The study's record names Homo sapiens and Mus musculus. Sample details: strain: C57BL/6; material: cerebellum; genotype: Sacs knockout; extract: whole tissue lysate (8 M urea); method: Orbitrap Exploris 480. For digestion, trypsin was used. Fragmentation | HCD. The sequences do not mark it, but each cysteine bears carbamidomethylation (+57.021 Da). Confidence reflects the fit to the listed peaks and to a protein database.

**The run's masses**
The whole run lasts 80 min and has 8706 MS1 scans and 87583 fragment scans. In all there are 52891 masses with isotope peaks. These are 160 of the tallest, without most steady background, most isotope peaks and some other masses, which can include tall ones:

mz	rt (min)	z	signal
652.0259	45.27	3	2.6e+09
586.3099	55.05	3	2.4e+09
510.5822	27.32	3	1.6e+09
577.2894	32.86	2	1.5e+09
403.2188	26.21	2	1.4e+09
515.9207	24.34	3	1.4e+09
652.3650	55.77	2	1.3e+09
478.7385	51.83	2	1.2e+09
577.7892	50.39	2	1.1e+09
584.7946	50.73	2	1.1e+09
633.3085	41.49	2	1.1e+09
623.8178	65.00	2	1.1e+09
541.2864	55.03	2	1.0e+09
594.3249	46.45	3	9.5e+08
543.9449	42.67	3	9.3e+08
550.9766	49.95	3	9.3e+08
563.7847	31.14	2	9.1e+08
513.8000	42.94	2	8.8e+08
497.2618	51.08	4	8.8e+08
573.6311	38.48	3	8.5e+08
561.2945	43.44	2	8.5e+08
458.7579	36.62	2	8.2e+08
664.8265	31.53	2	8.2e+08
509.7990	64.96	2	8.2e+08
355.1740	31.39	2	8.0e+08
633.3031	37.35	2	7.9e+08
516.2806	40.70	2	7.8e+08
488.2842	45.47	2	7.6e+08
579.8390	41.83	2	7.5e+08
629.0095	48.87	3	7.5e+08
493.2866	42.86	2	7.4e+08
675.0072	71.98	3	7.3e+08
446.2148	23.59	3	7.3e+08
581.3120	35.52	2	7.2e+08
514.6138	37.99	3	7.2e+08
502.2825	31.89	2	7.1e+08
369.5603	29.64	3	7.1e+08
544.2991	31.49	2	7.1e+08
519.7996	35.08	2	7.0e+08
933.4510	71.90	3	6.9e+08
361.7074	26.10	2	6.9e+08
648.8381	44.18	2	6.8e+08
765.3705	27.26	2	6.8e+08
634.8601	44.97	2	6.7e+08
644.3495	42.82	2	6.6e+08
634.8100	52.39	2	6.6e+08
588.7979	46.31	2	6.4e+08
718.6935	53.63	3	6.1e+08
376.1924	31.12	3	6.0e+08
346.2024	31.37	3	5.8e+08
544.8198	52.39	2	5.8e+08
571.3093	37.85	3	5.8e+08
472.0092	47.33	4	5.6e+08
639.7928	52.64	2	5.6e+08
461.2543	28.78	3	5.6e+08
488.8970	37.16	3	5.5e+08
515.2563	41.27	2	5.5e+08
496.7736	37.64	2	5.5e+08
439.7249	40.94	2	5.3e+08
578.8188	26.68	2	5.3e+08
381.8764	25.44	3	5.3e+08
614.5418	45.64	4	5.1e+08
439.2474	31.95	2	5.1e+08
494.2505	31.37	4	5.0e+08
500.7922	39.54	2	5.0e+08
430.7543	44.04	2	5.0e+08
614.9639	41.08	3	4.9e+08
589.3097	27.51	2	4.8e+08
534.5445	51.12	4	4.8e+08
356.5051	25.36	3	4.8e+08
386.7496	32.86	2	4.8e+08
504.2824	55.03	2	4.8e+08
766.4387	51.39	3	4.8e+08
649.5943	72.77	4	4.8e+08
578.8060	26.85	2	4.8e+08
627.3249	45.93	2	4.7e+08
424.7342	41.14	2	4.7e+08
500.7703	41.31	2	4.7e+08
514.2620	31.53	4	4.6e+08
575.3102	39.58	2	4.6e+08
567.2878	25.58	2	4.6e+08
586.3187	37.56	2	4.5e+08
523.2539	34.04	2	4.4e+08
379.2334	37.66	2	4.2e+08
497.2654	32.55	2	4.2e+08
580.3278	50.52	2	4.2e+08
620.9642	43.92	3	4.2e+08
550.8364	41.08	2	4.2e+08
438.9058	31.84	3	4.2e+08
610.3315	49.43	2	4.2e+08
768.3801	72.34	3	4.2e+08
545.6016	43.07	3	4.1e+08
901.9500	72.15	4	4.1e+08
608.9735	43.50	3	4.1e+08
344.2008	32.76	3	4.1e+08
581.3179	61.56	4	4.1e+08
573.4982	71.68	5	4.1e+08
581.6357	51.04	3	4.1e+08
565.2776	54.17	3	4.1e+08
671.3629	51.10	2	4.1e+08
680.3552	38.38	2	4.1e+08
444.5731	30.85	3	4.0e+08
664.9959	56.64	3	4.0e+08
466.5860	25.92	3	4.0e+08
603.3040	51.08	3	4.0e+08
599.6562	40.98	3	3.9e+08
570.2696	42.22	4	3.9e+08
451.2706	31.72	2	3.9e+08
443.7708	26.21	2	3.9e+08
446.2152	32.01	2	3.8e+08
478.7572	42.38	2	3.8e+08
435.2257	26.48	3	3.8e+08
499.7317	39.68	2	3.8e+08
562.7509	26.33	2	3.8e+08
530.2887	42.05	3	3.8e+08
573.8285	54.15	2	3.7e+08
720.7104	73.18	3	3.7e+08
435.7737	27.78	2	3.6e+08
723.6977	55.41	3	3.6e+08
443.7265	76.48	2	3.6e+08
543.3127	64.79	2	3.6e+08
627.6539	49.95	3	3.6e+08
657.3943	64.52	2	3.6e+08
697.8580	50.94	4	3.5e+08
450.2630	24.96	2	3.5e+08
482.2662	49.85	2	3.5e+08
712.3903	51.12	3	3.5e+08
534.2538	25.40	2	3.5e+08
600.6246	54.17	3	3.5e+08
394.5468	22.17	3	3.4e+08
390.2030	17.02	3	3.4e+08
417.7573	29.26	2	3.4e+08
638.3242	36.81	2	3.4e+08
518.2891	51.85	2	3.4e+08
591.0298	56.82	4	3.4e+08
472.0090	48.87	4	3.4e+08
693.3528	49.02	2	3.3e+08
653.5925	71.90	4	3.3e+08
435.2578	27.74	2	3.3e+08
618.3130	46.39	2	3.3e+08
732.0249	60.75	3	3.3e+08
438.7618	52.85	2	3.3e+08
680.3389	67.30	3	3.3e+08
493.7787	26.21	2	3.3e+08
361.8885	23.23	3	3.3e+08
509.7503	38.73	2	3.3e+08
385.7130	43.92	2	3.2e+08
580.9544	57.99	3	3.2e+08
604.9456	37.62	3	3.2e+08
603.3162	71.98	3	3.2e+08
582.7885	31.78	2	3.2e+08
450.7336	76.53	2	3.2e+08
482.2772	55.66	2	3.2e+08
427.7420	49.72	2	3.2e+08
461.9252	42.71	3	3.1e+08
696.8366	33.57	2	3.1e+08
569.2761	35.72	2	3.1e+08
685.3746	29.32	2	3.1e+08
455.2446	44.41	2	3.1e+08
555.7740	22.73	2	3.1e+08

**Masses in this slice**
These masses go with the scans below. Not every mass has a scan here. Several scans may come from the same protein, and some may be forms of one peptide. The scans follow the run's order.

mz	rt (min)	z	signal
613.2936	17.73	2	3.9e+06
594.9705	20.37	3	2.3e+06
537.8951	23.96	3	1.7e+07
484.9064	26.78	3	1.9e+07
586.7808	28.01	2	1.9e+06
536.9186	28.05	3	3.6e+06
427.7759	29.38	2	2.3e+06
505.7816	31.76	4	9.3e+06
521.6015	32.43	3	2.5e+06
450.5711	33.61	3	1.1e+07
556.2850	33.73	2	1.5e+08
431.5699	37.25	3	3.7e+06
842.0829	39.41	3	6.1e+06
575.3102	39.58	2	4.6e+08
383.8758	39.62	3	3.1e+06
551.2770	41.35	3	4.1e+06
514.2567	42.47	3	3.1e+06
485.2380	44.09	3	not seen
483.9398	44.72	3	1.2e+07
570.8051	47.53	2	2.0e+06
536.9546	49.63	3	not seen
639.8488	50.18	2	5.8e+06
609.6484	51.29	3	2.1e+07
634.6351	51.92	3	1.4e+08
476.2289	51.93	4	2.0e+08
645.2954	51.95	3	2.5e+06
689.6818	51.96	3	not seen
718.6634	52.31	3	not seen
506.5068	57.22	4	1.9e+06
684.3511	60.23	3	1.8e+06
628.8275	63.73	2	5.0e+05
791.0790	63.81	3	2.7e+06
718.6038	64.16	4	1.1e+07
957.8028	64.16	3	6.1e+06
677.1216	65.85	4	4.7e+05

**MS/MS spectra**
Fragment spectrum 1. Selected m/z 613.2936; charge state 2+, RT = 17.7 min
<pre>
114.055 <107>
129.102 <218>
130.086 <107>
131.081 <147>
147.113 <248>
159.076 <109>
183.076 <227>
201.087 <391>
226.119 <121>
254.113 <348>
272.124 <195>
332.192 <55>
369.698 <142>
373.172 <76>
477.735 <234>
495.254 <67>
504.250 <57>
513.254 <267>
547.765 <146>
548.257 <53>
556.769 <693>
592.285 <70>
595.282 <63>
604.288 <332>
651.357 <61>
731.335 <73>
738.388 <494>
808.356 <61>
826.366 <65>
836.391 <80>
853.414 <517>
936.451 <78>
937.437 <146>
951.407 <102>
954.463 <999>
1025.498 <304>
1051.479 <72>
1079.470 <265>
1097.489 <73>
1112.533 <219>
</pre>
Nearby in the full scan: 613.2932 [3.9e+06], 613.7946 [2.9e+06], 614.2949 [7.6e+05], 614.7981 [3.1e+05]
Labelled peaks: y1 147.113, y3 332.192, y4 495.254, y5 651.357, y6 738.388, y6^2 369.698, y7 853.414, y8 954.463, y8^2 477.735, y9 1025.498, y9^2 513.254, y10 1112.533, y10^2 556.769, b1 114.055, b2 201.087, b3 272.124, b4 373.172, b7 731.335, b9 951.407, b10 1079.470, y1-18 129.102, y1-17 130.086, y7-17 836.391, y8-18 936.451, y8-17 937.437, y9-18^2 504.250, y10-18^2 547.765, y10-17^2 548.257, b2-18 183.076, b3-18 254.113, a10 1051.479, p-18^2 604.288, int. SA-28 131.081, int. SA 159.076
Putative peptide: [+42.0106]-ASATDSRYGQK
Conf.: confident, 99%
Protein: Ras-related protein Rab-3A (Rab3a, P63011)

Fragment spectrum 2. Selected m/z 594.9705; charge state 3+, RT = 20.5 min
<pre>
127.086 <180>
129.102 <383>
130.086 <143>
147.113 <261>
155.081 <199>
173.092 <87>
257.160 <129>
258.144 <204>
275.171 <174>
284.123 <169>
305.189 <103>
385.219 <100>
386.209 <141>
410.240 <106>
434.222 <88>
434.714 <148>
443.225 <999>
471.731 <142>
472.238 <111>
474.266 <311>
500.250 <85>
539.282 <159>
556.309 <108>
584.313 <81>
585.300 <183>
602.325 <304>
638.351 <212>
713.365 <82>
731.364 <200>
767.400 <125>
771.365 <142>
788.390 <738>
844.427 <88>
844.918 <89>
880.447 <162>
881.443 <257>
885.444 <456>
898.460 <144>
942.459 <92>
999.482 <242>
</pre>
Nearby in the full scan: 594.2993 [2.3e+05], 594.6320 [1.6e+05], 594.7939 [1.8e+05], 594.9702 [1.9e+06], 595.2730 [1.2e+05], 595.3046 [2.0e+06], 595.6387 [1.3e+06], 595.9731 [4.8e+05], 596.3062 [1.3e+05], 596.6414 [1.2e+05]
Labelled peaks: y1 147.113, y2 275.171, y4 474.266, y5 602.325, y6 731.364, y7 788.390, y8 885.444, y8^2 443.225, y9 942.459, y9^2 471.731, y10 999.482, y10^2 500.250, b5 556.309, b9 898.460, y1-18 129.102, y1-17 130.086, y2-18 257.160, y2-17 258.144, y3-18 385.219, y3-17 386.209, y5-17 585.300, y6-18 713.365, y7-17 771.365, y8-18^2 434.222, y8-17^2 434.714, b4-17 410.240, b5-17 539.282, b6-17 638.351, b7-17 767.400, b9-18 880.447, b9-17 881.443, int. GP-28 127.086, int. GP 155.081, int. PGE 284.123
Putative peptide: QGKLEVEGGPGEQAQQK
Conf.: confident, 99%
Protein: Transcription elongation factor A protein-like 5 (Tceal5, Q8CCT4)

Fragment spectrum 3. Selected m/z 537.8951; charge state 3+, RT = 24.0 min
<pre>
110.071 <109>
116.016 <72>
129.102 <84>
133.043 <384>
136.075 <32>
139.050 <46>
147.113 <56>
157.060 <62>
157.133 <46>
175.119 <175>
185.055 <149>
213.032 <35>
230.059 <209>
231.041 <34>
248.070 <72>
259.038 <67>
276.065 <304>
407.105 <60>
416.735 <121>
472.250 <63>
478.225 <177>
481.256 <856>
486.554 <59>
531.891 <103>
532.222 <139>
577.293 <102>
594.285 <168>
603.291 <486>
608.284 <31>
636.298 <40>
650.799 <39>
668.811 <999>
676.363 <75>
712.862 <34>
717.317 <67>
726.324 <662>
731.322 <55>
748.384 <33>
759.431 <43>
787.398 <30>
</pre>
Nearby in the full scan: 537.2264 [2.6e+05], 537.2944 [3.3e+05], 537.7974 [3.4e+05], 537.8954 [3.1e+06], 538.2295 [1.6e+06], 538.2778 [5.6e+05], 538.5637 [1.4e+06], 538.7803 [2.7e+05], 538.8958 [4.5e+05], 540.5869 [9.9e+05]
Labelled peaks: y1 175.119, y4 478.225, y5 577.293, y6 676.363, y7^2 416.735, y8^2 481.256, y10^2 603.291, y11^2 668.811, y12^2 726.324, b2 276.065, b3 407.105, y8-18^2 472.250, y10-18^2 594.285, y12-18^2 717.317, a1 133.043, a2 248.070, p-18^3 531.891, p-17^3 532.222
Putative peptide: CDMEDERVVSSER
Conf.: confident, 99%
Protein: Ras-related protein Rab-3A (Rab3a, P63011)

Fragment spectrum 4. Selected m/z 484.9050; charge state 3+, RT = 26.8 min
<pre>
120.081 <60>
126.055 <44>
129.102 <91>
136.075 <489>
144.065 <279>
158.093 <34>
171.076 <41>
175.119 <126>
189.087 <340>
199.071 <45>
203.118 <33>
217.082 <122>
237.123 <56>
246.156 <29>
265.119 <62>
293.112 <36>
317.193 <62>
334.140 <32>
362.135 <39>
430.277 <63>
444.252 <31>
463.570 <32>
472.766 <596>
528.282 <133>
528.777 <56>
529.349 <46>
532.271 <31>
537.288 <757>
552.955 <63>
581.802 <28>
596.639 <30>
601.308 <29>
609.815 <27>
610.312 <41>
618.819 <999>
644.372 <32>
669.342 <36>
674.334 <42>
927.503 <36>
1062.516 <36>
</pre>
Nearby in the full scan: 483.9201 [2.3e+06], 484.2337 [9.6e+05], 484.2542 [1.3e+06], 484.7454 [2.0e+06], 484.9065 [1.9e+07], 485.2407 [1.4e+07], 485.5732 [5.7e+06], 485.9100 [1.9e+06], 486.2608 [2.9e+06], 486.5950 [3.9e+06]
Labelled peaks: y1 175.119, y2 246.156, y3 317.193, y4 430.277, y5 529.349, y6 644.372, y8^2 444.252, y9^2 472.766, y10^2 537.288, y11^2 618.819, y12^2 669.342, b2 217.082, y1-17 158.093, y9-17 927.503, y10-18^2 528.282, y10-17^2 528.777, y11-18^2 609.815, y11-17^2 610.312, b2-18 199.071, b3-18 362.135, a2 189.087, int. TY-28 237.123, int. TY 265.119, int. YE 293.112, imm Y 136.075
Putative peptide: DTYEGSRDVLAAR
Conf.: confident, 99%
Protein: Reticulon-4 (Rtn4, Q99P72)

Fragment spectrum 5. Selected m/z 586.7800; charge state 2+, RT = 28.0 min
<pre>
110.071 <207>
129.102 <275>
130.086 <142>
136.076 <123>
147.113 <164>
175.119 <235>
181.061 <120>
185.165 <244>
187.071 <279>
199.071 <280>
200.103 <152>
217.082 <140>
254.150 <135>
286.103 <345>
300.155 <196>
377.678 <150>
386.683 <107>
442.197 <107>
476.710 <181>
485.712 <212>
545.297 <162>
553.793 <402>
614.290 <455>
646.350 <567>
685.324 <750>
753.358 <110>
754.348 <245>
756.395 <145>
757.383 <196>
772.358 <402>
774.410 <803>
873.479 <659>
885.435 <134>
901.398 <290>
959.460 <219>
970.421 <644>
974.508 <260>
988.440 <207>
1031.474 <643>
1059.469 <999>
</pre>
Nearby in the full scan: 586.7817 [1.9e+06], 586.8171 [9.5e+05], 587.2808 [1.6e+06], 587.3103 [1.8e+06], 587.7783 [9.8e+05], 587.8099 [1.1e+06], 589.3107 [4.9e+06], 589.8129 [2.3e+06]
Labelled peaks: y1 175.119, b6 685.324, b7 772.358, b8 901.398, b7-18 754.348
Putative peptide: VQDINDSEPR
Conf.: probable, 90%
Protein: Cadherin-22 (Cdh22, Q9WTP5)

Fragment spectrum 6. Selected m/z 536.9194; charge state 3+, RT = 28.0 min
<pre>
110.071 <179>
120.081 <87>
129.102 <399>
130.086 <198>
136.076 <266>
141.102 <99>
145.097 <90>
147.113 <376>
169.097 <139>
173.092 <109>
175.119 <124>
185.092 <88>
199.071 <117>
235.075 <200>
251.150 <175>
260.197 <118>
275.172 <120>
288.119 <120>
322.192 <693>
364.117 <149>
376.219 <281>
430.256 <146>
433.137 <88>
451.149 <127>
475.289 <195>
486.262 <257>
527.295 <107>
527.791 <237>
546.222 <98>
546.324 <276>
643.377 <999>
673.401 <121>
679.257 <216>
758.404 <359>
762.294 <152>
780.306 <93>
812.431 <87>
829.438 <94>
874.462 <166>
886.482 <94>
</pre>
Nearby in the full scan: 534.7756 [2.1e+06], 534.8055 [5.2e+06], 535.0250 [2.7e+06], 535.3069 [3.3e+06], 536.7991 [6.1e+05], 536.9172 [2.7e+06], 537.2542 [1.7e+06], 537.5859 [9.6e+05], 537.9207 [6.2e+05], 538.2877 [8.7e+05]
Labelled peaks: y1 147.113, y3 275.172, y4 376.219, y5 475.289, y6 546.324, y7 643.377, y7^2 322.192, y8 758.404, y9 829.438, b2 235.075, b3 364.117, b4 451.149, b6 679.257, b7 780.306, y1-18 129.102, y1-17 130.086, b4-18 433.137, b5-18 546.222, b7-18 762.294, int. PA-28 141.102, int. TA-28 145.097, int. PA 169.097, int. TA 173.092, int. DTA 288.119
Putative peptide: M[+15.9949]SESLDTADPAVTGAK
Conf.: confident, 99%
Protein: Ras-related protein Rab-3A (Rab3a, P63011)

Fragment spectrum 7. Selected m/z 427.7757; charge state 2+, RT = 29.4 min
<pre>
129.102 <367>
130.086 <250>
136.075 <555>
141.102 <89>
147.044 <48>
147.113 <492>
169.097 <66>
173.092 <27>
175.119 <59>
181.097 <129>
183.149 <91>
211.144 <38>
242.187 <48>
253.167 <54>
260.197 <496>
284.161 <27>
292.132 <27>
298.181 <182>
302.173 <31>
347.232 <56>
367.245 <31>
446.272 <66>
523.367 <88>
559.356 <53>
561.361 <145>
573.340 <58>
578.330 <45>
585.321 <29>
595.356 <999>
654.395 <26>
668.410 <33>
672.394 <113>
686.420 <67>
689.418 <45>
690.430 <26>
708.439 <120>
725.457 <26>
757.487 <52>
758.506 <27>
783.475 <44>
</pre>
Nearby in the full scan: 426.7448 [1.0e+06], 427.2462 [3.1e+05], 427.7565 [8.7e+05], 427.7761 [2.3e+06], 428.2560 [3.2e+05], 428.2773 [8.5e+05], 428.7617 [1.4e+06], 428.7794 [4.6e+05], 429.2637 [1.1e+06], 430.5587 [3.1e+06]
Labelled peaks: y1 147.113, y2 260.197, y6 757.487, b2 211.144, b3 367.245, b5 595.356, b5^2 298.181, b6 708.439, y1-18 129.102, y1-17 130.086, y2-18 242.187, b5-17 578.330, b6-18 690.430, a2 183.149
Putative peptide: PLRLDIK
Conf.: probable, 95%
Protein: Coatomer subunit beta' (Copb2, O55029)

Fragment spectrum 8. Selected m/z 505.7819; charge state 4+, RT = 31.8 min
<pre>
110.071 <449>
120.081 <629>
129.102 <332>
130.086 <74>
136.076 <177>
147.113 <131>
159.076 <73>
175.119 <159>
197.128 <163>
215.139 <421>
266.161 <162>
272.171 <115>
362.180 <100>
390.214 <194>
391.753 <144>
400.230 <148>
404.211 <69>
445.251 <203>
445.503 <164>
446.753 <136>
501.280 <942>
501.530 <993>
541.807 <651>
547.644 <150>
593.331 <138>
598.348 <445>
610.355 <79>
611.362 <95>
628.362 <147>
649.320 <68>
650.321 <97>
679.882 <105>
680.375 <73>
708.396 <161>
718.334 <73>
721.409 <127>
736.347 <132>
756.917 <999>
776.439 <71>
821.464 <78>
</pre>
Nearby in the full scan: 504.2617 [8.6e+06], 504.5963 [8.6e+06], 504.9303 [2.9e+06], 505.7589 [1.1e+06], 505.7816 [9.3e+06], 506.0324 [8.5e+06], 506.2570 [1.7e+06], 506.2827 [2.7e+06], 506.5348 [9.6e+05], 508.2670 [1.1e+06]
Labelled peaks: y1 175.119, y3 400.230, y6^2 391.753, y9^2 541.807, y10^2 598.348, y11^2 679.882, y12^2 708.396, y13^2 756.917, y14^3 547.644, y15^3 593.331, y15^4 445.251, b3-18 362.180, b7-18^2 404.211, a2 215.139, p-18^4 501.280, p-17^4 501.530, int. HK 266.161, imm H 110.071, imm Y 136.076, y15^4 M+1 445.503
Putative peptide: EIHKPGYLANDRLLPQR
Conf.: confident, 99%
Protein: Radixin (Rdx, P26043)

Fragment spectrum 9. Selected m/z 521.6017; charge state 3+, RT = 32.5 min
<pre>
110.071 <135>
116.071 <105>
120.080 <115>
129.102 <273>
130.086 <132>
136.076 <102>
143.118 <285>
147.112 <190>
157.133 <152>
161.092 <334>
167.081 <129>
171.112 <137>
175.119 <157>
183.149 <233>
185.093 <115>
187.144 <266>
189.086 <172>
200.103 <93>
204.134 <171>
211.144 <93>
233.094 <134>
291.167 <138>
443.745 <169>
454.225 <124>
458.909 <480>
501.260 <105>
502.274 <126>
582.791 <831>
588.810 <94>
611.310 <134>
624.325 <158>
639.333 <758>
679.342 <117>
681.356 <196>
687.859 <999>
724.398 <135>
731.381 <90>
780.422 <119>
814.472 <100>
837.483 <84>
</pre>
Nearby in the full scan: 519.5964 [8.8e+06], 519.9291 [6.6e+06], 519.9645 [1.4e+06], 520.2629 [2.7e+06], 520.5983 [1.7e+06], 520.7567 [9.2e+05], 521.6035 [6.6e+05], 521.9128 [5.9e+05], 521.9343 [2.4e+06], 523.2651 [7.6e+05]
Labelled peaks: y1 175.119, y5 502.274, y8^2 443.745, y9^2 501.260, y10^2 582.791, y11^2 639.333, y12^2 687.859, y12^3 458.909, y13^2 731.381, b2 189.086, y12-17^2 679.342, a2 161.092, int. SP-18 167.081, int. PL-28 183.149, int. SP 185.093, int. AQ 200.103, int. PL 211.144, imm Y 136.076
Putative peptide: TSPLYDRLDAQGAR
Conf.: confident, 99%
Protein: Pyruvate dehydrogenase phosphatase regulatory subunit, mitochondrial (Pdpr, Q7TSQ8)

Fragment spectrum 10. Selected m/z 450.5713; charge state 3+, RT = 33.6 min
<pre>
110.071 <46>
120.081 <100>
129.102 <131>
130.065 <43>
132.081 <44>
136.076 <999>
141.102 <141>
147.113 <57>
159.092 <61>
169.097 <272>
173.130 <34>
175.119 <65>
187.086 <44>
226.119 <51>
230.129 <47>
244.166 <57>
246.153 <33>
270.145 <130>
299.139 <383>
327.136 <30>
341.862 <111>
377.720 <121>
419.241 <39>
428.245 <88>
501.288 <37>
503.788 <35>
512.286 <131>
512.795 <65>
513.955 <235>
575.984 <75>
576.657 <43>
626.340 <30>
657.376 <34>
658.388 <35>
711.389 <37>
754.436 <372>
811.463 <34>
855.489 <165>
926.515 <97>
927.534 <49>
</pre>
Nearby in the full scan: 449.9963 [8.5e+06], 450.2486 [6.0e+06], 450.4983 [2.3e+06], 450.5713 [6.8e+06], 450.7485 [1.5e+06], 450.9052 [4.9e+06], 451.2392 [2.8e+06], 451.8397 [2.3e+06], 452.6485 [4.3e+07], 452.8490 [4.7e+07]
Labelled peaks: y1 147.113, y2 244.166, y5 657.376, y6 754.436, y6^2 377.720, y7 855.489, y7^2 428.245, y8 926.515, y9^2 512.286, y9^3 341.862, b2 327.136, y1-18 129.102, y7-18^2 419.241, a2 299.139, int. PA-28 141.102, int. PA 169.097, int. PAT 270.145, imm Y 136.076, imm W 159.092
Putative peptide: YYPATPWRAPK
Conf.: confident, 99%
Protein: Voltage-dependent calcium channel subunit alpha-2/delta-2 (Cacna2d2, Q6PHS9)

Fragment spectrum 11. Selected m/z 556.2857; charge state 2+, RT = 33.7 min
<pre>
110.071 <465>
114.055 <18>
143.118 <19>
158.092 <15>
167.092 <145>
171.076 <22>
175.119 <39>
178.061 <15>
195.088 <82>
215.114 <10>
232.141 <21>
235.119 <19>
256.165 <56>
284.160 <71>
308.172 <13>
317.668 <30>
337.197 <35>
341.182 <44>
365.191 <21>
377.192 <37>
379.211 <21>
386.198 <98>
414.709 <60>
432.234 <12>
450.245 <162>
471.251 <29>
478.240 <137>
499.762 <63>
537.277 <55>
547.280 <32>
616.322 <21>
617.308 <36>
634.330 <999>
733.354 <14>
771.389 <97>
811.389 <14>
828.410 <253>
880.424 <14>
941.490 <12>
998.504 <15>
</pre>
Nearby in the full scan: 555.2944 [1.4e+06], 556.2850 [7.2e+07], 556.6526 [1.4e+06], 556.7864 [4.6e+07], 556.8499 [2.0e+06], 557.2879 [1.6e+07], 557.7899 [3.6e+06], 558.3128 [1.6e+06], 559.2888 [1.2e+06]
Labelled peaks: y1 175.119, y2 232.141, y3 379.211, y4 450.245, y5 537.277, y6 634.330, y6^2 317.668, y7 771.389, y7^2 386.198, y8 828.410, y8^2 414.709, y9 941.490, y9^2 471.251, y10^2 499.762, b1 114.055, b2 171.076, b3 284.160, b4 341.182, b5 478.240, b9 880.424, y1-17 158.092, y2-17 215.114, y4-18 432.234, y6-18 616.322, y6-17 617.308, y7-18^2 377.192, y8-17 811.389, a3 256.165, p-18^2 547.280, int. GH-28 167.092, int. GH 195.088, int. HP 235.119, int. LGH 308.172, int. GLGH 365.191, imm H 110.071
Putative peptide: [+42.0106]-AGLGHPSAFGR
Conf.: confident, 99%
Protein: N(G),N(G)-dimethylarginine dimethylaminohydrolase 1 (Ddah1, Q9CWS0)

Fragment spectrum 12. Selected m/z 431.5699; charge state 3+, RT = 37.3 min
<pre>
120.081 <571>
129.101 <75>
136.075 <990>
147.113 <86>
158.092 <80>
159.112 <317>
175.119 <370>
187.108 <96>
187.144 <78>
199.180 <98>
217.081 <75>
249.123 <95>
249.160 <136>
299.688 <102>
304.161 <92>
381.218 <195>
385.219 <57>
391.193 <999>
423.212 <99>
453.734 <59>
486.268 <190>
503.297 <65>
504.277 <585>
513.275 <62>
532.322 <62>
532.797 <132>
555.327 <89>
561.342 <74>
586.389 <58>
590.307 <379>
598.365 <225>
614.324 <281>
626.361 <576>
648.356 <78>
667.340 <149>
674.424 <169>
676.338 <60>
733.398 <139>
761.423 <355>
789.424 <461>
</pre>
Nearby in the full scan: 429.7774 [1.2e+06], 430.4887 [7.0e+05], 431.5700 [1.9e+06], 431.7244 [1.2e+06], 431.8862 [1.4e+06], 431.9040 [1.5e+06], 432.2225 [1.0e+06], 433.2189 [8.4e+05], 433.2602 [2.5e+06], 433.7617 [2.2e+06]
Labelled peaks: y1 175.119, y2 304.161, y3 391.193, y4 504.277, y5 667.340, y9^2 532.797, y10^2 590.307, b3 385.219, b5 555.327, b6 626.361, b7 789.424, y1-17 158.092, y4-18 486.268, a6 598.365, int. SE 217.081, imm Y 136.075
Putative peptide: LDRIGAYLSER
Conf.: confident, 99%
Protein: Protein EFR3 homolog B (Efr3b, Q6ZQ18)

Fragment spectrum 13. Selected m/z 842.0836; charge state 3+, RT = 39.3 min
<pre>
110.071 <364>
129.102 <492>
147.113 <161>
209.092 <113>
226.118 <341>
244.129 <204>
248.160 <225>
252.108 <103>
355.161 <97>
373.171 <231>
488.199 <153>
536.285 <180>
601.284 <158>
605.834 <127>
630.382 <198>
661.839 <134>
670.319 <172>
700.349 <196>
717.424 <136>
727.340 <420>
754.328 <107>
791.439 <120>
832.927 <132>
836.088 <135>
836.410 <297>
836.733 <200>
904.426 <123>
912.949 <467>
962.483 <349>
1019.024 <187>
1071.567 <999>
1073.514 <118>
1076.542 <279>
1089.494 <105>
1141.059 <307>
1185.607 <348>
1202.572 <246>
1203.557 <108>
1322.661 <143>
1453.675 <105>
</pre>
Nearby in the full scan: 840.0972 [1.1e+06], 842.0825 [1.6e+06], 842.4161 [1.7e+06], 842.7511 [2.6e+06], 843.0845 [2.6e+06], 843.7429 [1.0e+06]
Labelled peaks: y1 147.113, y2 248.160, y6 630.382, y10 1071.567, y10^2 536.285, y11 1185.607, y12 1322.661, y12^2 661.839, y16^2 832.927, y17^2 912.949, y18^2 962.483, y19^2 1019.024, y20^2 1076.542, y21^2 1141.059, b2 244.129, b3 373.171, b4 488.199, b5 601.284, b6 700.349, b10 1089.494, b11 1202.572, b12^2 670.319, b13 1453.675, b13^2 727.340, b16^2 904.426, y1-18 129.102, b2-18 226.118, b3-18 355.161, p-17^3 836.410, int. HN 252.108, imm H 110.071
Putative peptide: DKEDLVCSAALHNPQESPATLTK
Conf.: confident, 99%
Protein: Reticulon-4 (Rtn4, Q99P72)

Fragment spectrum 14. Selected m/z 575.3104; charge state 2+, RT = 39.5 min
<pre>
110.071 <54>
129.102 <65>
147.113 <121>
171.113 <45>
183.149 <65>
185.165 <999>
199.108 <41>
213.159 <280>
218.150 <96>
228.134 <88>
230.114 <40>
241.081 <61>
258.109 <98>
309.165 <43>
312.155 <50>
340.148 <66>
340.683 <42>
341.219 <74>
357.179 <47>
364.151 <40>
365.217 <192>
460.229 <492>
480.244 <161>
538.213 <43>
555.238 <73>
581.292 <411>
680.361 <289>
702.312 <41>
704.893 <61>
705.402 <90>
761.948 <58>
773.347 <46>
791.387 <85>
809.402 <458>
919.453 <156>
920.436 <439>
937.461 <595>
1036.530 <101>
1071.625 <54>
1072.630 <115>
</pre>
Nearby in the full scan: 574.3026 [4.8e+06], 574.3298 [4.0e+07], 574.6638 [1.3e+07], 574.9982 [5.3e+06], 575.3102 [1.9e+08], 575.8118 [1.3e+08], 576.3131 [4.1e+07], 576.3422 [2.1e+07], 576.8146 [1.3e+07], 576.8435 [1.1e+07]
Labelled peaks: y1 147.113, y2 218.150, y3 365.217, y4 480.244, y5 581.292, y6 680.361, y6^2 340.683, y7 809.402, y8 937.461, y9 1036.530, b2 213.159, b3 341.219, y1-18 129.102, y7-18 791.387, y8-18 919.453, y8-17 920.436, y8-18^2 460.229, a2 185.165, int. VQ 228.134, int. QE-28 230.114, int. QE 258.109, int. VQE 357.179, int. TDF 364.151
Putative peptide: LVQEVTDFAK
Conf.: confident, 99%
Protein: Albumin (Alb, P07724)

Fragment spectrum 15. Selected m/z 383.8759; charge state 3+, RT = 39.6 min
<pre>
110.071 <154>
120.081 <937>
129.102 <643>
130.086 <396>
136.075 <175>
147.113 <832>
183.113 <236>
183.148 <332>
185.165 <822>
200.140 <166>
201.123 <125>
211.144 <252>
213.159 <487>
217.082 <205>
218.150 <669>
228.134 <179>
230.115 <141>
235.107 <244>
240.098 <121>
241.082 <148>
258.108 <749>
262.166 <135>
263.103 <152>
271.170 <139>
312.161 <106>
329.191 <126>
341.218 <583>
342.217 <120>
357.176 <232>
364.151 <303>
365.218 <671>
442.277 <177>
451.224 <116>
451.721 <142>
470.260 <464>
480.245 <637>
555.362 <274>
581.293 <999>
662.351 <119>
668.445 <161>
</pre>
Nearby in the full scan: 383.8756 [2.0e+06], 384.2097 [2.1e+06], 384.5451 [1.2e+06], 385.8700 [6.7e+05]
Same neutral mass as scan 14, in a different charge state and at about the same time. Shared peaks include scan 14's b2, b3, y1, y2, y3, y4 and y5.
Labelled peaks: y1 147.113, y2 218.150, y3 365.218, y3^2 183.113, y4 480.245, y5 581.293, b2 213.159, b3 341.218, b4 470.260, y1-18 129.102, y1-17 130.086, y2-18 200.140, y2-17 201.123, y6-18 662.351, a2 185.165, int. TD 217.082, int. VQ 228.134, int. QE-28 230.115, int. DF-28 235.107, int. QE-18 240.098, int. QE 258.108, int. DF 263.103, int. VQE 357.176, int. TDF 364.151, imm F 120.081
Putative peptide: LVQEVTDFAK
Conf.: confident, 99%
Protein: Albumin (Alb, P07724)

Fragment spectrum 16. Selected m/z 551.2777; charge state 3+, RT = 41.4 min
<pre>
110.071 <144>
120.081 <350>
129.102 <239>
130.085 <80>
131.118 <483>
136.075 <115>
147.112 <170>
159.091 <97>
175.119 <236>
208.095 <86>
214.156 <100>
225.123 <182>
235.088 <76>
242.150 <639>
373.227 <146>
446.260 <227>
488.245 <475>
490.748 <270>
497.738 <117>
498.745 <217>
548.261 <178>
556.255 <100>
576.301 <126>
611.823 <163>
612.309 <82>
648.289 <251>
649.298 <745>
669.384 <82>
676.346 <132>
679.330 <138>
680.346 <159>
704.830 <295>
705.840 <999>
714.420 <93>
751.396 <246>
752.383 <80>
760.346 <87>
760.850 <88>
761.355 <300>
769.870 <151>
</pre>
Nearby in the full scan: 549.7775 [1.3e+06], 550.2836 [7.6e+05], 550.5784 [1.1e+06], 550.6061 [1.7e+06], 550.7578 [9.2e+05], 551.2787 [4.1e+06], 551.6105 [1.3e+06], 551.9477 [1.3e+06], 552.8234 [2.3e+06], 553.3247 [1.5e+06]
Labelled peaks: y1 175.119, y8^2 490.748, y9^2 548.261, y10^2 649.298, y11^2 705.840, y12^2 769.870, b2 242.150, y12-17^2 761.355, b2-17 225.123, a2 214.156, imm Y 136.075, imm W 159.091
Putative peptide: LQIW[+15.9949]DTAGQERYR
Conf.: likely, 70%
Protein: Ras-related protein Rab-3A (Rab3a, P63011) (or a close relative), if the peptide is right

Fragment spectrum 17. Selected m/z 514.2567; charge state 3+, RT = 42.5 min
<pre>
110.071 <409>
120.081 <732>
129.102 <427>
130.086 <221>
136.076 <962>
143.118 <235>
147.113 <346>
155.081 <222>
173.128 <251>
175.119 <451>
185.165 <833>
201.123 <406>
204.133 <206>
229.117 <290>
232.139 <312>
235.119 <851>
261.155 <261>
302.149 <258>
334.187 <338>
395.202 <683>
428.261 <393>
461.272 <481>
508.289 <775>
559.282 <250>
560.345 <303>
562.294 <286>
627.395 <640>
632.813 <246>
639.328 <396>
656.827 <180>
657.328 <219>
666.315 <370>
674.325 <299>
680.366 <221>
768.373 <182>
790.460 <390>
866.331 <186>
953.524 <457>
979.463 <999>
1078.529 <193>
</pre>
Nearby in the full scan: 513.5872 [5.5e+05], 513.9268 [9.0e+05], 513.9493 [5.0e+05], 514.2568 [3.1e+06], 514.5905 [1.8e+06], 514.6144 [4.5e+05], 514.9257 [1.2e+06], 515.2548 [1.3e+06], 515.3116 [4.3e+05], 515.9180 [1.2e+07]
Labelled peaks: y1 175.119, y2 232.139, y3 395.202, y4 508.289, y5 639.328, y6 768.373, y8 979.463, y9 1078.529, y11^2 656.827, b2 229.117, b5 562.294, a2 201.123, int. PH 235.119, int. PHV 334.187, int. PHVPNE 674.325, imm H 110.071, imm Y 136.076, y11^2 M+1 657.328
Putative peptide: IDPHVPNEMLYGR
Conf.: confident, 99%
Protein: Glutathione S-transferase LANCL1 (Lancl1, O89112)

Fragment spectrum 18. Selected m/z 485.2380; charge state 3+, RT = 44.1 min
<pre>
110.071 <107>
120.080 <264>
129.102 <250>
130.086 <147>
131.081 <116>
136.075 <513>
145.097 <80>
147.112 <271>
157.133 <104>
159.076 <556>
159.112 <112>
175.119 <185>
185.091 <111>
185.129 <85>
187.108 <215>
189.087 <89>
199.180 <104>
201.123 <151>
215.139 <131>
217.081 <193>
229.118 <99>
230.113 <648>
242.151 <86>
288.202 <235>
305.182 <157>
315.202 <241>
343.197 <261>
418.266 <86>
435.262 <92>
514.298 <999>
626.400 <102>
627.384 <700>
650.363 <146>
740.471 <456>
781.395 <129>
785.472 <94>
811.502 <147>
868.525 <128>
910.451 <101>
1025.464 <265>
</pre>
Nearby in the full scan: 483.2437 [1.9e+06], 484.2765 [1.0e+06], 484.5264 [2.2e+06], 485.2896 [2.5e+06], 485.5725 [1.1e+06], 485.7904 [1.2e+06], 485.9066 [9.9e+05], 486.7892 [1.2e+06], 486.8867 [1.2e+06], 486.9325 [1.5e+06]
Labelled peaks: y1 147.112, y5 650.363, y6 781.395, y7 910.451, y8 1025.464, b2 187.108, y1-18 129.102, y1-17 130.086, a2 159.112, imm F 120.080
Putative peptide: VSEIDEMFEARK
Conf.: confident, 99%
Protein: Cholesterol transporter ABCA5 (Abca5, Q8K448)
Probable co-eluting peptide: TGAIIPELR/2 at m/z 485.29, with b2 159.076, y1 175.119, b3 230.113, y2 288.202, b4 343.197, y4 514.298, y5 627.384, y7 811.502, y8 868.525

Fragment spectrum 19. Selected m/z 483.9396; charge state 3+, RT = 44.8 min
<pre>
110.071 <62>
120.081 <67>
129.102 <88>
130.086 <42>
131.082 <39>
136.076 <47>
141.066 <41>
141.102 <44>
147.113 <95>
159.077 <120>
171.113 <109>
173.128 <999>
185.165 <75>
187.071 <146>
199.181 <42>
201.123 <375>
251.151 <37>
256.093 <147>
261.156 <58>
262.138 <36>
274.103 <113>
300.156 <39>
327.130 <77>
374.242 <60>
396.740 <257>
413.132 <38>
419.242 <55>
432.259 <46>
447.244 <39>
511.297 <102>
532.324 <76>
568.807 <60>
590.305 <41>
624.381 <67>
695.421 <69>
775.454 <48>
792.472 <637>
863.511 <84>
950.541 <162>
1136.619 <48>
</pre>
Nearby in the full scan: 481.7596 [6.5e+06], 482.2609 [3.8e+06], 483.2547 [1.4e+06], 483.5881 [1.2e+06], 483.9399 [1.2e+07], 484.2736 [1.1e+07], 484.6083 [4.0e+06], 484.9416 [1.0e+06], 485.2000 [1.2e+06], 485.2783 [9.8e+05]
Labelled peaks: y1 147.113, y2 261.156, y2^2 131.082, y3 374.242, y4 511.297, y5 624.381, y6 695.421, y7 792.472, y7^2 396.740, y8 863.511, y8^2 432.259, y9 950.541, y11^2 568.807, b2 201.123, y1-18 129.102, y1-17 130.086, y7-17 775.454, a2 173.128, int. SA-18 141.066, int. SA 159.077, int. LG 171.113, int. GE 187.071, int. LH 251.151, int. GES-18 256.093, int. GES 274.103, int. LGE 300.156, int. PALH 419.242, int. PALHL 532.324, imm H 110.071
Putative peptide: SLLGESAPALHLNK
Conf.: confident, 99%
Protein: Arf-GAP domain and FG repeat-containing protein 1 (Agfg1, Q8K2K6)

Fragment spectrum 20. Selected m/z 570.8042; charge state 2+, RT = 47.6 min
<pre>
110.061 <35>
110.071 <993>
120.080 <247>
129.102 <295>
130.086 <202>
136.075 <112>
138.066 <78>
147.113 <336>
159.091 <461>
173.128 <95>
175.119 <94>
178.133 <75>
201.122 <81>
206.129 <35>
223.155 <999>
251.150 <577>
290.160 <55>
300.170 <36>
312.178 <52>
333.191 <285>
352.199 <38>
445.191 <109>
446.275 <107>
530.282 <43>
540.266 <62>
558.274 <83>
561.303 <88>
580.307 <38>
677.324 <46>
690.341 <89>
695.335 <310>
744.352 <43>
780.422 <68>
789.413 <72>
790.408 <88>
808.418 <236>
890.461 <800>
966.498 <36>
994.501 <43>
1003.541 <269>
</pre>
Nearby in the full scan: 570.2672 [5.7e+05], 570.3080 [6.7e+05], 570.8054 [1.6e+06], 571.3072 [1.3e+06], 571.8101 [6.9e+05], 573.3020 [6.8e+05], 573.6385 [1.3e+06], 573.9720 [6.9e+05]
Labelled peaks: y1 147.113, y2 333.191, y3 446.275, y4 561.303, y5 690.341, y6 789.413, y7 890.461, y8 1003.541, b2 251.150, b3 352.199, b5 580.307, b6 695.335, b7 808.418, b8 994.501, y1-18 129.102, y1-17 130.086, b6-18 677.324, b7-18 790.408, a2 223.155, a7 780.422, a8 966.498, int. TV-28 173.128, int. TV 201.122, int. LW 300.170, int. TVED 445.191, imm H 110.071, imm W 159.091
Putative peptide: HITVEDLWK
Conf.: confident, 99%
Protein: Stromal interaction molecule 2 (Stim2, P83093)

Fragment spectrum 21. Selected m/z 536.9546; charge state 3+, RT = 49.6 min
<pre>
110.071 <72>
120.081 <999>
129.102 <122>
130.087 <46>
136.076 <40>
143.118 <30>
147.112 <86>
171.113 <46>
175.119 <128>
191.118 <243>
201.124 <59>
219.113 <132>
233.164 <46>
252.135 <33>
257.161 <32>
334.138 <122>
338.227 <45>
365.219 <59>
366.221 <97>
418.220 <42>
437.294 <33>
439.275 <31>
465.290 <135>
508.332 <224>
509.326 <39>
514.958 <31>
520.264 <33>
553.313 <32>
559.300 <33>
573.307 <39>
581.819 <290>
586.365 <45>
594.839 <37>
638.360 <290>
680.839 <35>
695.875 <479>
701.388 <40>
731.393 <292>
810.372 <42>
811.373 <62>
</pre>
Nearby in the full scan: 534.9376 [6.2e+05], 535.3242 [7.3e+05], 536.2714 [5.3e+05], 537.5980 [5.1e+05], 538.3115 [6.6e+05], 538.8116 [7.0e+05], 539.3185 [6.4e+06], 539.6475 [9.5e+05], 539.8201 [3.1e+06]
Labelled peaks: y1 175.119, y5 586.365, y6 701.388, y9^2 553.313, y10^2 581.819, y11^2 638.360, y12^2 695.875, y13^2 731.393, b2 219.113, b3 334.138, y2-17 257.161, y10-17^2 573.307, a2 191.118, int. LG-28 143.118, int. LG 171.113, imm F 120.081
Putative peptide: FADLGTFRDQAIVR
Conf.: confident, 99%
Protein: Cadherin-22 (Cdh22, Q9WTP5)

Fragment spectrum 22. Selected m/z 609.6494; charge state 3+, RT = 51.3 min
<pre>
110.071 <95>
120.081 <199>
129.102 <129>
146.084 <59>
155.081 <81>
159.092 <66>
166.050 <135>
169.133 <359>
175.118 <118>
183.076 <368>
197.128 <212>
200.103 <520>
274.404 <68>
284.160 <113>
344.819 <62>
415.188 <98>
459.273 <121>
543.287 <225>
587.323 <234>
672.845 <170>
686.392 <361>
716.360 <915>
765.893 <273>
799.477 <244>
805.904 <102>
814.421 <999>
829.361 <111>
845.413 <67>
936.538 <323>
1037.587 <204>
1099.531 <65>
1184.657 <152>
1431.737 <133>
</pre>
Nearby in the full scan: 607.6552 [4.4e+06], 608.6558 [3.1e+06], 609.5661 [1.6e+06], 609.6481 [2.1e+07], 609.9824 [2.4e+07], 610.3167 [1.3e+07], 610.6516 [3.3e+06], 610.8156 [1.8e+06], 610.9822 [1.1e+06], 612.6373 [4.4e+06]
Labelled peaks: y1 175.118, y4 459.273, y5 587.323, y6 686.392, y7 799.477, y8 936.538, y9 1037.587, y10 1184.657, y11^2 672.845, y12^2 716.360, y13^2 765.893, y14^2 814.421, y14^3 543.287, b2 200.103, y14-17^2 805.904, b2-17 183.076, int. PV-28 169.133, int. PV 197.128, int. PVS 284.160, imm H 110.071, imm F 120.081
Putative peptide: AQPVSCFTHLVQANVR
Conf.: confident, 99%
Protein: Voltage-dependent calcium channel subunit alpha-2/delta-2 (Cacna2d2, Q6PHS9)

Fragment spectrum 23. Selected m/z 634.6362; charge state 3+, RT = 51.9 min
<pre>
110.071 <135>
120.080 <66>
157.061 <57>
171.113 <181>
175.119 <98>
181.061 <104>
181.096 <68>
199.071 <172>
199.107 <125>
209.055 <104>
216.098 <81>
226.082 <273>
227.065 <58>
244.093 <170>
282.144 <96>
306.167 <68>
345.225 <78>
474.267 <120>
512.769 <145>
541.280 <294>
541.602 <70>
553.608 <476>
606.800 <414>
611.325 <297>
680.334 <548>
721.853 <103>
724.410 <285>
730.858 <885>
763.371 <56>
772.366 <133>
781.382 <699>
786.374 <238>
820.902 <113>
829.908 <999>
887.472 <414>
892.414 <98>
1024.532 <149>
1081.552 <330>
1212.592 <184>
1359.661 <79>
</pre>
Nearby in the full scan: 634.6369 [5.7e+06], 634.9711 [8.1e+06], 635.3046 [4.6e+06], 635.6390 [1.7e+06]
Labelled peaks: y1 175.119, y3 345.225, y4 474.267, y5 611.325, y5^2 306.167, y6 724.410, y7 887.472, y8 1024.532, y8^2 512.769, y9 1081.552, y9^2 541.280, y10 1212.592, y10^2 606.800, y11 1359.661, y11^2 680.334, y12^2 730.858, y13^2 781.382, y14^2 829.908, y14^3 553.608, b2 244.093, y12-18^2 721.853, y14-18^2 820.902, b2-18 226.082, b2-17 227.065, a2 216.098, int. VA 171.113, int. PT-18 181.096, int. PT 199.107, imm H 110.071, imm F 120.080
Putative peptide: ENPTTFMGHYLHEVAR
Conf.: confident, 99%
Protein: Albumin (Alb, P07724)

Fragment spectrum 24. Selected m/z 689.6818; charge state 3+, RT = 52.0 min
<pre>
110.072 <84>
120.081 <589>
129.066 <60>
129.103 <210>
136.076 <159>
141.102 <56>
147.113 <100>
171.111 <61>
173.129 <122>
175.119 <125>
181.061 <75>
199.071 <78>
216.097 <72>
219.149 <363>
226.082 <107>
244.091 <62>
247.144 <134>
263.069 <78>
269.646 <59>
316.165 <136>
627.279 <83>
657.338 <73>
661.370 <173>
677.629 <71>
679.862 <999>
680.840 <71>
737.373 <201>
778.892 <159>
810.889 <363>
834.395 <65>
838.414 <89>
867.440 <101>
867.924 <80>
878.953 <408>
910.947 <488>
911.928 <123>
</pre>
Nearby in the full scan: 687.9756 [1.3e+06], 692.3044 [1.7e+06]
Labelled peaks: y1 175.119, y12^2 679.862, y13^2 737.373, y14^2 810.889, y15^2 867.440, y16^2 910.947, b2 247.144, y6-17 661.370, y14-64^2 778.892, y16-64^2 878.953, b3-18 316.165, a2 219.149, int. VA 171.111, int. M[+15.9949]D 263.069, imm F 120.081
Putative peptide: VFSLM[+15.9949]DPNSPERVAFVSR
Conf.: probable, 90%
Protein: Golgi to ER traffic protein 4 homolog (Get4, Q9D1H7)

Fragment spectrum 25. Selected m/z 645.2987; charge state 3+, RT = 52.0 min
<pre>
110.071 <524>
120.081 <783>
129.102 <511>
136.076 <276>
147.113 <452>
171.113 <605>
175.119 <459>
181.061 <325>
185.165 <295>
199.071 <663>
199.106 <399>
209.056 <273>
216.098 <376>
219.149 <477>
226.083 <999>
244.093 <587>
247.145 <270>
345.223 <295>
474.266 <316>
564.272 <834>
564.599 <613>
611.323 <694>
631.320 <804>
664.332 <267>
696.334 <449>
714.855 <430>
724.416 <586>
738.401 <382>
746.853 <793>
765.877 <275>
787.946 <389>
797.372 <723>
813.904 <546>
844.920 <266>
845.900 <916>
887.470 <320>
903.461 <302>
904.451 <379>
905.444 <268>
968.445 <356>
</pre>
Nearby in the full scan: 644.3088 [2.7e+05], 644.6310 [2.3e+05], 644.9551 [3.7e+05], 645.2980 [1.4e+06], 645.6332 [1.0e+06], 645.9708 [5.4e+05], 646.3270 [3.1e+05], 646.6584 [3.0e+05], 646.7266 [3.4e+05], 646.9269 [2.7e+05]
Compared with scan 23, this peptide measures about 31.99 Da heavier. Shared peaks include that scan's b2, y1, y3, y4, y5, y6 and y7. Moved by the same mass, divided by the ion's charge: scan 23's y11^2 to 696.334, y12^2 to 746.853, y13^2 to 797.372, y14^2 to 845.900, y14^3 to 564.272.
Labelled peaks: y1 175.119, y3 345.223, y4 474.266, y5 611.323, y6 724.416, y7 887.470, y11^2 696.334, y12^2 746.853, y13^2 797.372, y14^2 845.900, y14^3 564.272, b2 244.093, y11-64^2 664.332, y12-64^2 714.855, y14-64^2 813.904, b2-18 226.083, a2 216.098, int. VA 171.113, int. PT 199.106, imm H 110.071, imm F 120.081, imm Y 136.076
Putative peptide: ENPTTFM[+15.9949]GH[+15.9949]YLHEVAR
Conf.: likely, 70%
Protein: Albumin (Alb, P07724), if the peptide is right

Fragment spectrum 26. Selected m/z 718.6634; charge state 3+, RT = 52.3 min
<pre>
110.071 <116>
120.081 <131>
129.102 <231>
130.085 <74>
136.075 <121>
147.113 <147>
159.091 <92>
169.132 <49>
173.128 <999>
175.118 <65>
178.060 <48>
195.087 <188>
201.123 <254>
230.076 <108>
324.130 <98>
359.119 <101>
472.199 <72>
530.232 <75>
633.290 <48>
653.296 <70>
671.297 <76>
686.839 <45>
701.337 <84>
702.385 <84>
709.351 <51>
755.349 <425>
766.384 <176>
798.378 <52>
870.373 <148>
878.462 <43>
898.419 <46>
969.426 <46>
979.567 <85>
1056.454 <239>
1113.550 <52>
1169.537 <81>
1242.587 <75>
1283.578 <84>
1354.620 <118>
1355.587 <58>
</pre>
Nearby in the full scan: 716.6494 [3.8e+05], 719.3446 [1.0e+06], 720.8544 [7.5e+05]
Labelled peaks: y1 147.113, y4 530.232, y6 755.349, y7 870.373, y8 1056.454, y9 1169.537, y10 1283.578, y11 1354.620, y13^2 798.378, b2 201.123, y1-18 129.102, y1-17 130.085, y10-18^2 633.290, a2 173.128, int. ND 230.076, int. NDE 359.119, int. NDEL 472.199, imm H 110.071, imm W 159.091
Putative peptide: TVNDELQANIWDPQHMDK
Conf.: probable, 90%
Protein: Protein EFR3 homolog B (Efr3b, Q6ZQ18)

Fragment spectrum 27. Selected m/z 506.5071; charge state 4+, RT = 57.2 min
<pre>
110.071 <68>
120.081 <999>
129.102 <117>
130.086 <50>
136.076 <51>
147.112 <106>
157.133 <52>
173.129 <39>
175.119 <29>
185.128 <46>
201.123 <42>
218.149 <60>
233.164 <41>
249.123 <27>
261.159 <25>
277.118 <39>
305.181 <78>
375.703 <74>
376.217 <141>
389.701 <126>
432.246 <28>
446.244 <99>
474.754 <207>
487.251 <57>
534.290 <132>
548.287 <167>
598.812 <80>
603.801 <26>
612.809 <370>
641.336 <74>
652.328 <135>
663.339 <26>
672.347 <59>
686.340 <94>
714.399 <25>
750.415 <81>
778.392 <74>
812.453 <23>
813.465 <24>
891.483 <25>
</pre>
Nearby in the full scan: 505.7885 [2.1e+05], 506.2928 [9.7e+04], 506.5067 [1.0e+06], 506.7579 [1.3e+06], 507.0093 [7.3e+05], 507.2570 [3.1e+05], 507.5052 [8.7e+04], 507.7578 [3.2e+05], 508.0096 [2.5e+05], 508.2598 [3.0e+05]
Labelled peaks: y1 147.112, y2 218.149, y3 305.181, y4 376.217, y6 652.328, b6 641.336, b7 778.392, b7^2 389.701, b8 891.483, b8^2 446.244, b9^2 474.754, b10^2 548.287, b11^2 612.809, b12^2 686.340, y1-18 129.102, y1-17 130.086, y2-17 201.123, y5-18 487.251, b11-18^2 603.801, int. LA-28 157.133, int. LA 185.128, int. FE-28 249.123, int. FE 277.118, imm H 110.071, imm F 120.081
Putative peptide: GRQLADHLGFEFFEASAK
Conf.: confident, 99%
Protein: Ras-related protein Rab-3A (Rab3a, P63011)

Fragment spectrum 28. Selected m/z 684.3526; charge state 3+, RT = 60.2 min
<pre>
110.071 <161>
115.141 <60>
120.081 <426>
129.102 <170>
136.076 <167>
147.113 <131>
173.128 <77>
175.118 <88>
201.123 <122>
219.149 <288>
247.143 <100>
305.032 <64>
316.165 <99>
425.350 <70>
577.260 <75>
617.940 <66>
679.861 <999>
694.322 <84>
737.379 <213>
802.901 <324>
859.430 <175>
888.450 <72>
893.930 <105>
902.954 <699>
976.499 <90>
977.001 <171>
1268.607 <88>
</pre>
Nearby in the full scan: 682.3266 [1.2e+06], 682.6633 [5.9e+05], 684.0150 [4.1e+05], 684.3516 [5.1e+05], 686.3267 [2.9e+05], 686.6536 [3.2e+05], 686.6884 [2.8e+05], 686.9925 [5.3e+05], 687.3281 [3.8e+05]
Relative to scan 24, this peptide measures about 15.99 Da lighter. The peaks in common include that scan's b2, y1, y12^2 and y13^2. Shifted by that mass, divided by the ion's charge: scan 24's y14^2 to 802.901, y15^2 to 859.430, y16^2 to 902.954.
Labelled peaks: y1 175.118, y12^2 679.861, y13^2 737.379, y14^2 802.901, y15^2 859.430, y16^2 902.954, y17^2 976.499, b2 247.143, b3-18 316.165, a2 219.149, int. SL-28 173.128, int. SL 201.123, imm F 120.081, y17^2 M+1 977.001
Putative peptide: VFSLMDPNSPERVAFVSR
Conf.: probable, 90%
Protein: Golgi to ER traffic protein 4 homolog (Get4, Q9D1H7)

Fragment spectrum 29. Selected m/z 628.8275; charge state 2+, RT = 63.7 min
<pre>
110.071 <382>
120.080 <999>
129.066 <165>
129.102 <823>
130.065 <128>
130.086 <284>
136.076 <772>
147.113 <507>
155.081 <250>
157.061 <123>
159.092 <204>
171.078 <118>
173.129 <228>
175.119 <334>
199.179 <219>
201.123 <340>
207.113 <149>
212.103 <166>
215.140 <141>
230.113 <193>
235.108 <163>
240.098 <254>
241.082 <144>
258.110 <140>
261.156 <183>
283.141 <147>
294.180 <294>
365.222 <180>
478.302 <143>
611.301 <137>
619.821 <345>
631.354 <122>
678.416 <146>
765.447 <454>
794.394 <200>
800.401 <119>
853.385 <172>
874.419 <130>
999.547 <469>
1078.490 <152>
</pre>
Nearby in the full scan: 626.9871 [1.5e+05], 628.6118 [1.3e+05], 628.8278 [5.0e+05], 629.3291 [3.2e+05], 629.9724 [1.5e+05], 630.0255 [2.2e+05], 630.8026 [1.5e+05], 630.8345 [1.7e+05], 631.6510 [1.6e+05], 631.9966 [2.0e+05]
Labelled peaks: y1 147.113, y2 294.180, y3 365.222, y4 478.302, y6 678.416, y7 765.447, y9 999.547, b2 258.110, y1-18 129.102, y1-17 130.086, b2-18 240.098, b2-17 241.082, b8-18 874.419, a2 230.113, p-18^2 619.821, int. SI-28 173.129, int. SI 201.123, int. SF-28 207.113, int. SF 235.108, imm F 120.080
Putative peptide: QESFSSILAFK
Conf.: confident, 99%
Protein: Cholesterol transporter ABCA5 (Abca5, Q8K448)

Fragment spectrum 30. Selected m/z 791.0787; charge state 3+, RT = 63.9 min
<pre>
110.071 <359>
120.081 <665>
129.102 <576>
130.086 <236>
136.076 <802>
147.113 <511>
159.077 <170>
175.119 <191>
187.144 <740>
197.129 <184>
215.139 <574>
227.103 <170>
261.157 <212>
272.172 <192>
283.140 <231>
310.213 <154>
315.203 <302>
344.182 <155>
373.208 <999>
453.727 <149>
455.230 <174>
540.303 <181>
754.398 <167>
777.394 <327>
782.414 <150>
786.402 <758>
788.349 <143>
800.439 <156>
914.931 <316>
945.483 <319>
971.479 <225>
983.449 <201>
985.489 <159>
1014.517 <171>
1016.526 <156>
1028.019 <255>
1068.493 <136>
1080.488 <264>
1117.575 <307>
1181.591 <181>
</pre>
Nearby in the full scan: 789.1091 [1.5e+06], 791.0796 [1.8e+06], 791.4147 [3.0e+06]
Labelled peaks: y1 147.113, y3 373.208, y8 945.483, y9 1016.526, y10 1117.575, y14^2 786.402, b2 215.139, b7 800.439, y1-18 129.102, y1-17 130.086, y14-64^2 754.398, y14-18^2 777.394, b2-18 197.129, b3-18 310.213, b5-18 540.303, a2 187.144, int. EP 227.103, int. LTE 344.182, int. PPLM[+15.9949] 455.230
Putative peptide: ITLTEIEPPLM[+15.9949]TATQETIPEK
Conf.: probable, 90%
Protein: Reticulon-1 (Rtn1, Q8K0T0)

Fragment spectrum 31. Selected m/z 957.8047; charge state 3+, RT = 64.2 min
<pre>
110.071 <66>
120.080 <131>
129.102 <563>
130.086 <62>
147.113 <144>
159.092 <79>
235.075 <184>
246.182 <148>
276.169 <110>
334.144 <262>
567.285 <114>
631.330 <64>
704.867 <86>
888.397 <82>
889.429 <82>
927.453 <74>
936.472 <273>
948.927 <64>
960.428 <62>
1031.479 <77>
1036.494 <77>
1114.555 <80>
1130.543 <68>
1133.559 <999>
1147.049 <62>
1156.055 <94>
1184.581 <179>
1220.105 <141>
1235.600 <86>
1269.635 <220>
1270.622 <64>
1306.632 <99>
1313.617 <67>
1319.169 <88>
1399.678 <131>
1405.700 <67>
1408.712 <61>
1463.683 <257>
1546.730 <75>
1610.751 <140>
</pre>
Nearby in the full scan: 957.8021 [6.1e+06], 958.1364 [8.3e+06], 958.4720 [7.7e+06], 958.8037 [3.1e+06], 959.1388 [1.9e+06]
Labelled peaks: y1 147.113, y2 246.182, y9 1133.559, y9^2 567.285, y10^2 631.330, y11 1408.712, y11^2 704.867, y19^2 1184.581, y20^2 1220.105, y21^2 1269.635, y22^2 1319.169, b2 235.075, b3 334.144, b10 1114.555, b13 1463.683, b14 1610.751, b20^2 1156.055, b22^2 1313.617, y1-18 129.102, y1-17 130.086, b13-64 1399.678, b20-18^2 1147.049, p-64^3 936.472, int. FK 276.169, imm F 120.080, imm W 159.092
Putative peptide: M[+15.9949]SVVAPVREEYADFKPFEQAWEVK
Conf.: confident, 99%
Protein: Reticulon-4 (Rtn4, Q99P72)

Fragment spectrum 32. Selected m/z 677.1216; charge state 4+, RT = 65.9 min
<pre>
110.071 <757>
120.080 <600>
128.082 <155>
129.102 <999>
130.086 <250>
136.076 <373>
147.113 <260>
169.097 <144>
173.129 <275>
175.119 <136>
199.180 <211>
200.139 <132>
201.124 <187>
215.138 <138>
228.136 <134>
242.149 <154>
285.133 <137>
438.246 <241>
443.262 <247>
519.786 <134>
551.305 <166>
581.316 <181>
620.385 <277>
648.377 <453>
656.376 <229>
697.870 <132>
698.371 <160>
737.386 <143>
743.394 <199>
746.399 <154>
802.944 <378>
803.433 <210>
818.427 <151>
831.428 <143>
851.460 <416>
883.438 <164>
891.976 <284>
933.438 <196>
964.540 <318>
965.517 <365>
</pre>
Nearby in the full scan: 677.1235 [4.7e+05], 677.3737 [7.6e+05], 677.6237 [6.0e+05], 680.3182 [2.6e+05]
Labelled peaks: y1 147.113, y8 851.460, y9 964.540, y10^2 551.305, y12^2 656.376, y16^2 891.976, y17^2 965.517, b4 438.246, b6 648.377, b9^2 519.786, b12^2 697.870, b13^2 746.399, b14^2 802.944, b15^3 581.316, y1-18 129.102, y1-17 130.086, y2-18 200.139, y2-17 201.124, b13-18^2 737.386, a6 620.385, int. LQ 242.149, imm H 110.071, imm F 120.080, b12^2 M+1 698.371
Putative peptide: RPPSPIKFDLNEPLHLSFLQSAAK
Conf.: probable, 90%
Protein: Ubiquitin-like modifier-activating enzyme 6 (Uba6, Q8C7R4)

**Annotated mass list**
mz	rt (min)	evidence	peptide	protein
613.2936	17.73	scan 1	[+42.0106]-ASATDSRYGQK	Rab3a
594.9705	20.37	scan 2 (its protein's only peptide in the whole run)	QGKLEVEGGPGEQAQQK	Tceal5 (rests on one peptide)
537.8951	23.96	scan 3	CDMEDERVVSSER	Rab3a
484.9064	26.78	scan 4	DTYEGSRDVLAAR	Rtn4
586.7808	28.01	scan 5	VQDINDSEPR	Cdh22
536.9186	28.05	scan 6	M[+15.9949]SESLDTADPAVTGAK	Rab3a
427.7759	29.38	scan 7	PLRLDIK	Copb2
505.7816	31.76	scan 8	EIHKPGYLANDRLLPQR	Rdx
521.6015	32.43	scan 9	TSPLYDRLDAQGAR	Pdpr
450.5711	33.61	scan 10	YYPATPWRAPK	Cacna2d2
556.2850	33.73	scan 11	[+42.0106]-AGLGHPSAFGR	Ddah1
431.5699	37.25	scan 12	LDRIGAYLSER	Efr3b
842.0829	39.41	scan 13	DKEDLVCSAALHNPQESPATLTK	Rtn4
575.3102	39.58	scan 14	LVQEVTDFAK	Alb
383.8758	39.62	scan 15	LVQEVTDFAK	Alb
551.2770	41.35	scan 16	LQIW[+15.9949]DTAGQERYR (uncertain)	Rab3a (or a close relative), if the peptide is right
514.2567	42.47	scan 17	IDPHVPNEMLYGR	Lancl1
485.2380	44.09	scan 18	VSEIDEMFEARK	Abca5
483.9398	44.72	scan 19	SLLGESAPALHLNK	Agfg1
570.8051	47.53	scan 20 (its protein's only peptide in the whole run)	HITVEDLWK	Stim2 (rests on one peptide)
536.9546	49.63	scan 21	FADLGTFRDQAIVR	Cdh22
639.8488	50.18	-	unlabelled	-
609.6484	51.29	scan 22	AQPVSCFTHLVQANVR	Cacna2d2
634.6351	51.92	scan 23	ENPTTFMGHYLHEVAR	Alb
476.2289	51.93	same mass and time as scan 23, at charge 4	ENPTTFMGHYLHEVAR	Alb
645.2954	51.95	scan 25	ENPTTFM[+15.9949]GH[+15.9949]YLHEVAR (uncertain)	Alb, if the peptide is right
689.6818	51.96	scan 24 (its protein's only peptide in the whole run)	VFSLM[+15.9949]DPNSPERVAFVSR	Get4 (rests on one peptide)
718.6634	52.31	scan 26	TVNDELQANIWDPQHMDK	Efr3b
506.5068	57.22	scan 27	GRQLADHLGFEFFEASAK	Rab3a
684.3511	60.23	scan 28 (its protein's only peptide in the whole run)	VFSLMDPNSPERVAFVSR	Get4 (rests on one peptide)
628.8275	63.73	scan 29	QESFSSILAFK	Abca5
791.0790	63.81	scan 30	ITLTEIEPPLM[+15.9949]TATQETIPEK	Rtn1
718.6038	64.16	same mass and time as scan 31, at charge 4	M[+15.9949]SVVAPVREEYADFKPFEQAWEVK	Rtn4
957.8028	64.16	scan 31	M[+15.9949]SVVAPVREEYADFKPFEQAWEVK	Rtn4
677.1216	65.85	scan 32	RPPSPIKFDLNEPLHLSFLQSAAK	Uba6

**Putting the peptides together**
- Scans 1, 3, 6 and 27: 4 peptides of Ras-related protein Rab-3A (Rab3a, P63011). These scans cover residues 2-12, 137-167 and 187-202 of its 220 residues. Scan 16 may belong here too.
- Scans 4, 13 and 31: 3 peptides of Reticulon-4 (Rtn4, Q99P72). These scans cover residues 313-335 and 357-393 of its 1162 residues.
- Scans 5 and 21: 2 peptides of Cadherin-22 (Cdh22, Q9WTP5). These scans cover residues 155-164 and 366-379 of its 813 residues.
- Scans 10 and 22: 2 peptides of Voltage-dependent calcium channel subunit alpha-2/delta-2 (Cacna2d2, Q6PHS9). These scans cover residues 262-272 and 339-354 of its 1154 residues.
- Scans 12 and 26: 2 peptides of Protein EFR3 homolog B (Efr3b, Q6ZQ18). These scans cover residues 50-60 and 178-195 of its 817 residues.
- Scans 14, 15 and 23: 2 peptides of Albumin (Alb, P07724). These scans cover residues 66-75 and 153-168 of its 608 residues. Scan 25 may belong here too.
- Scans 18 and 29: 2 peptides of Cholesterol transporter ABCA5 (Abca5, Q8K448). These scans cover residues 545-556 and 1560-1570 of its 1642 residues.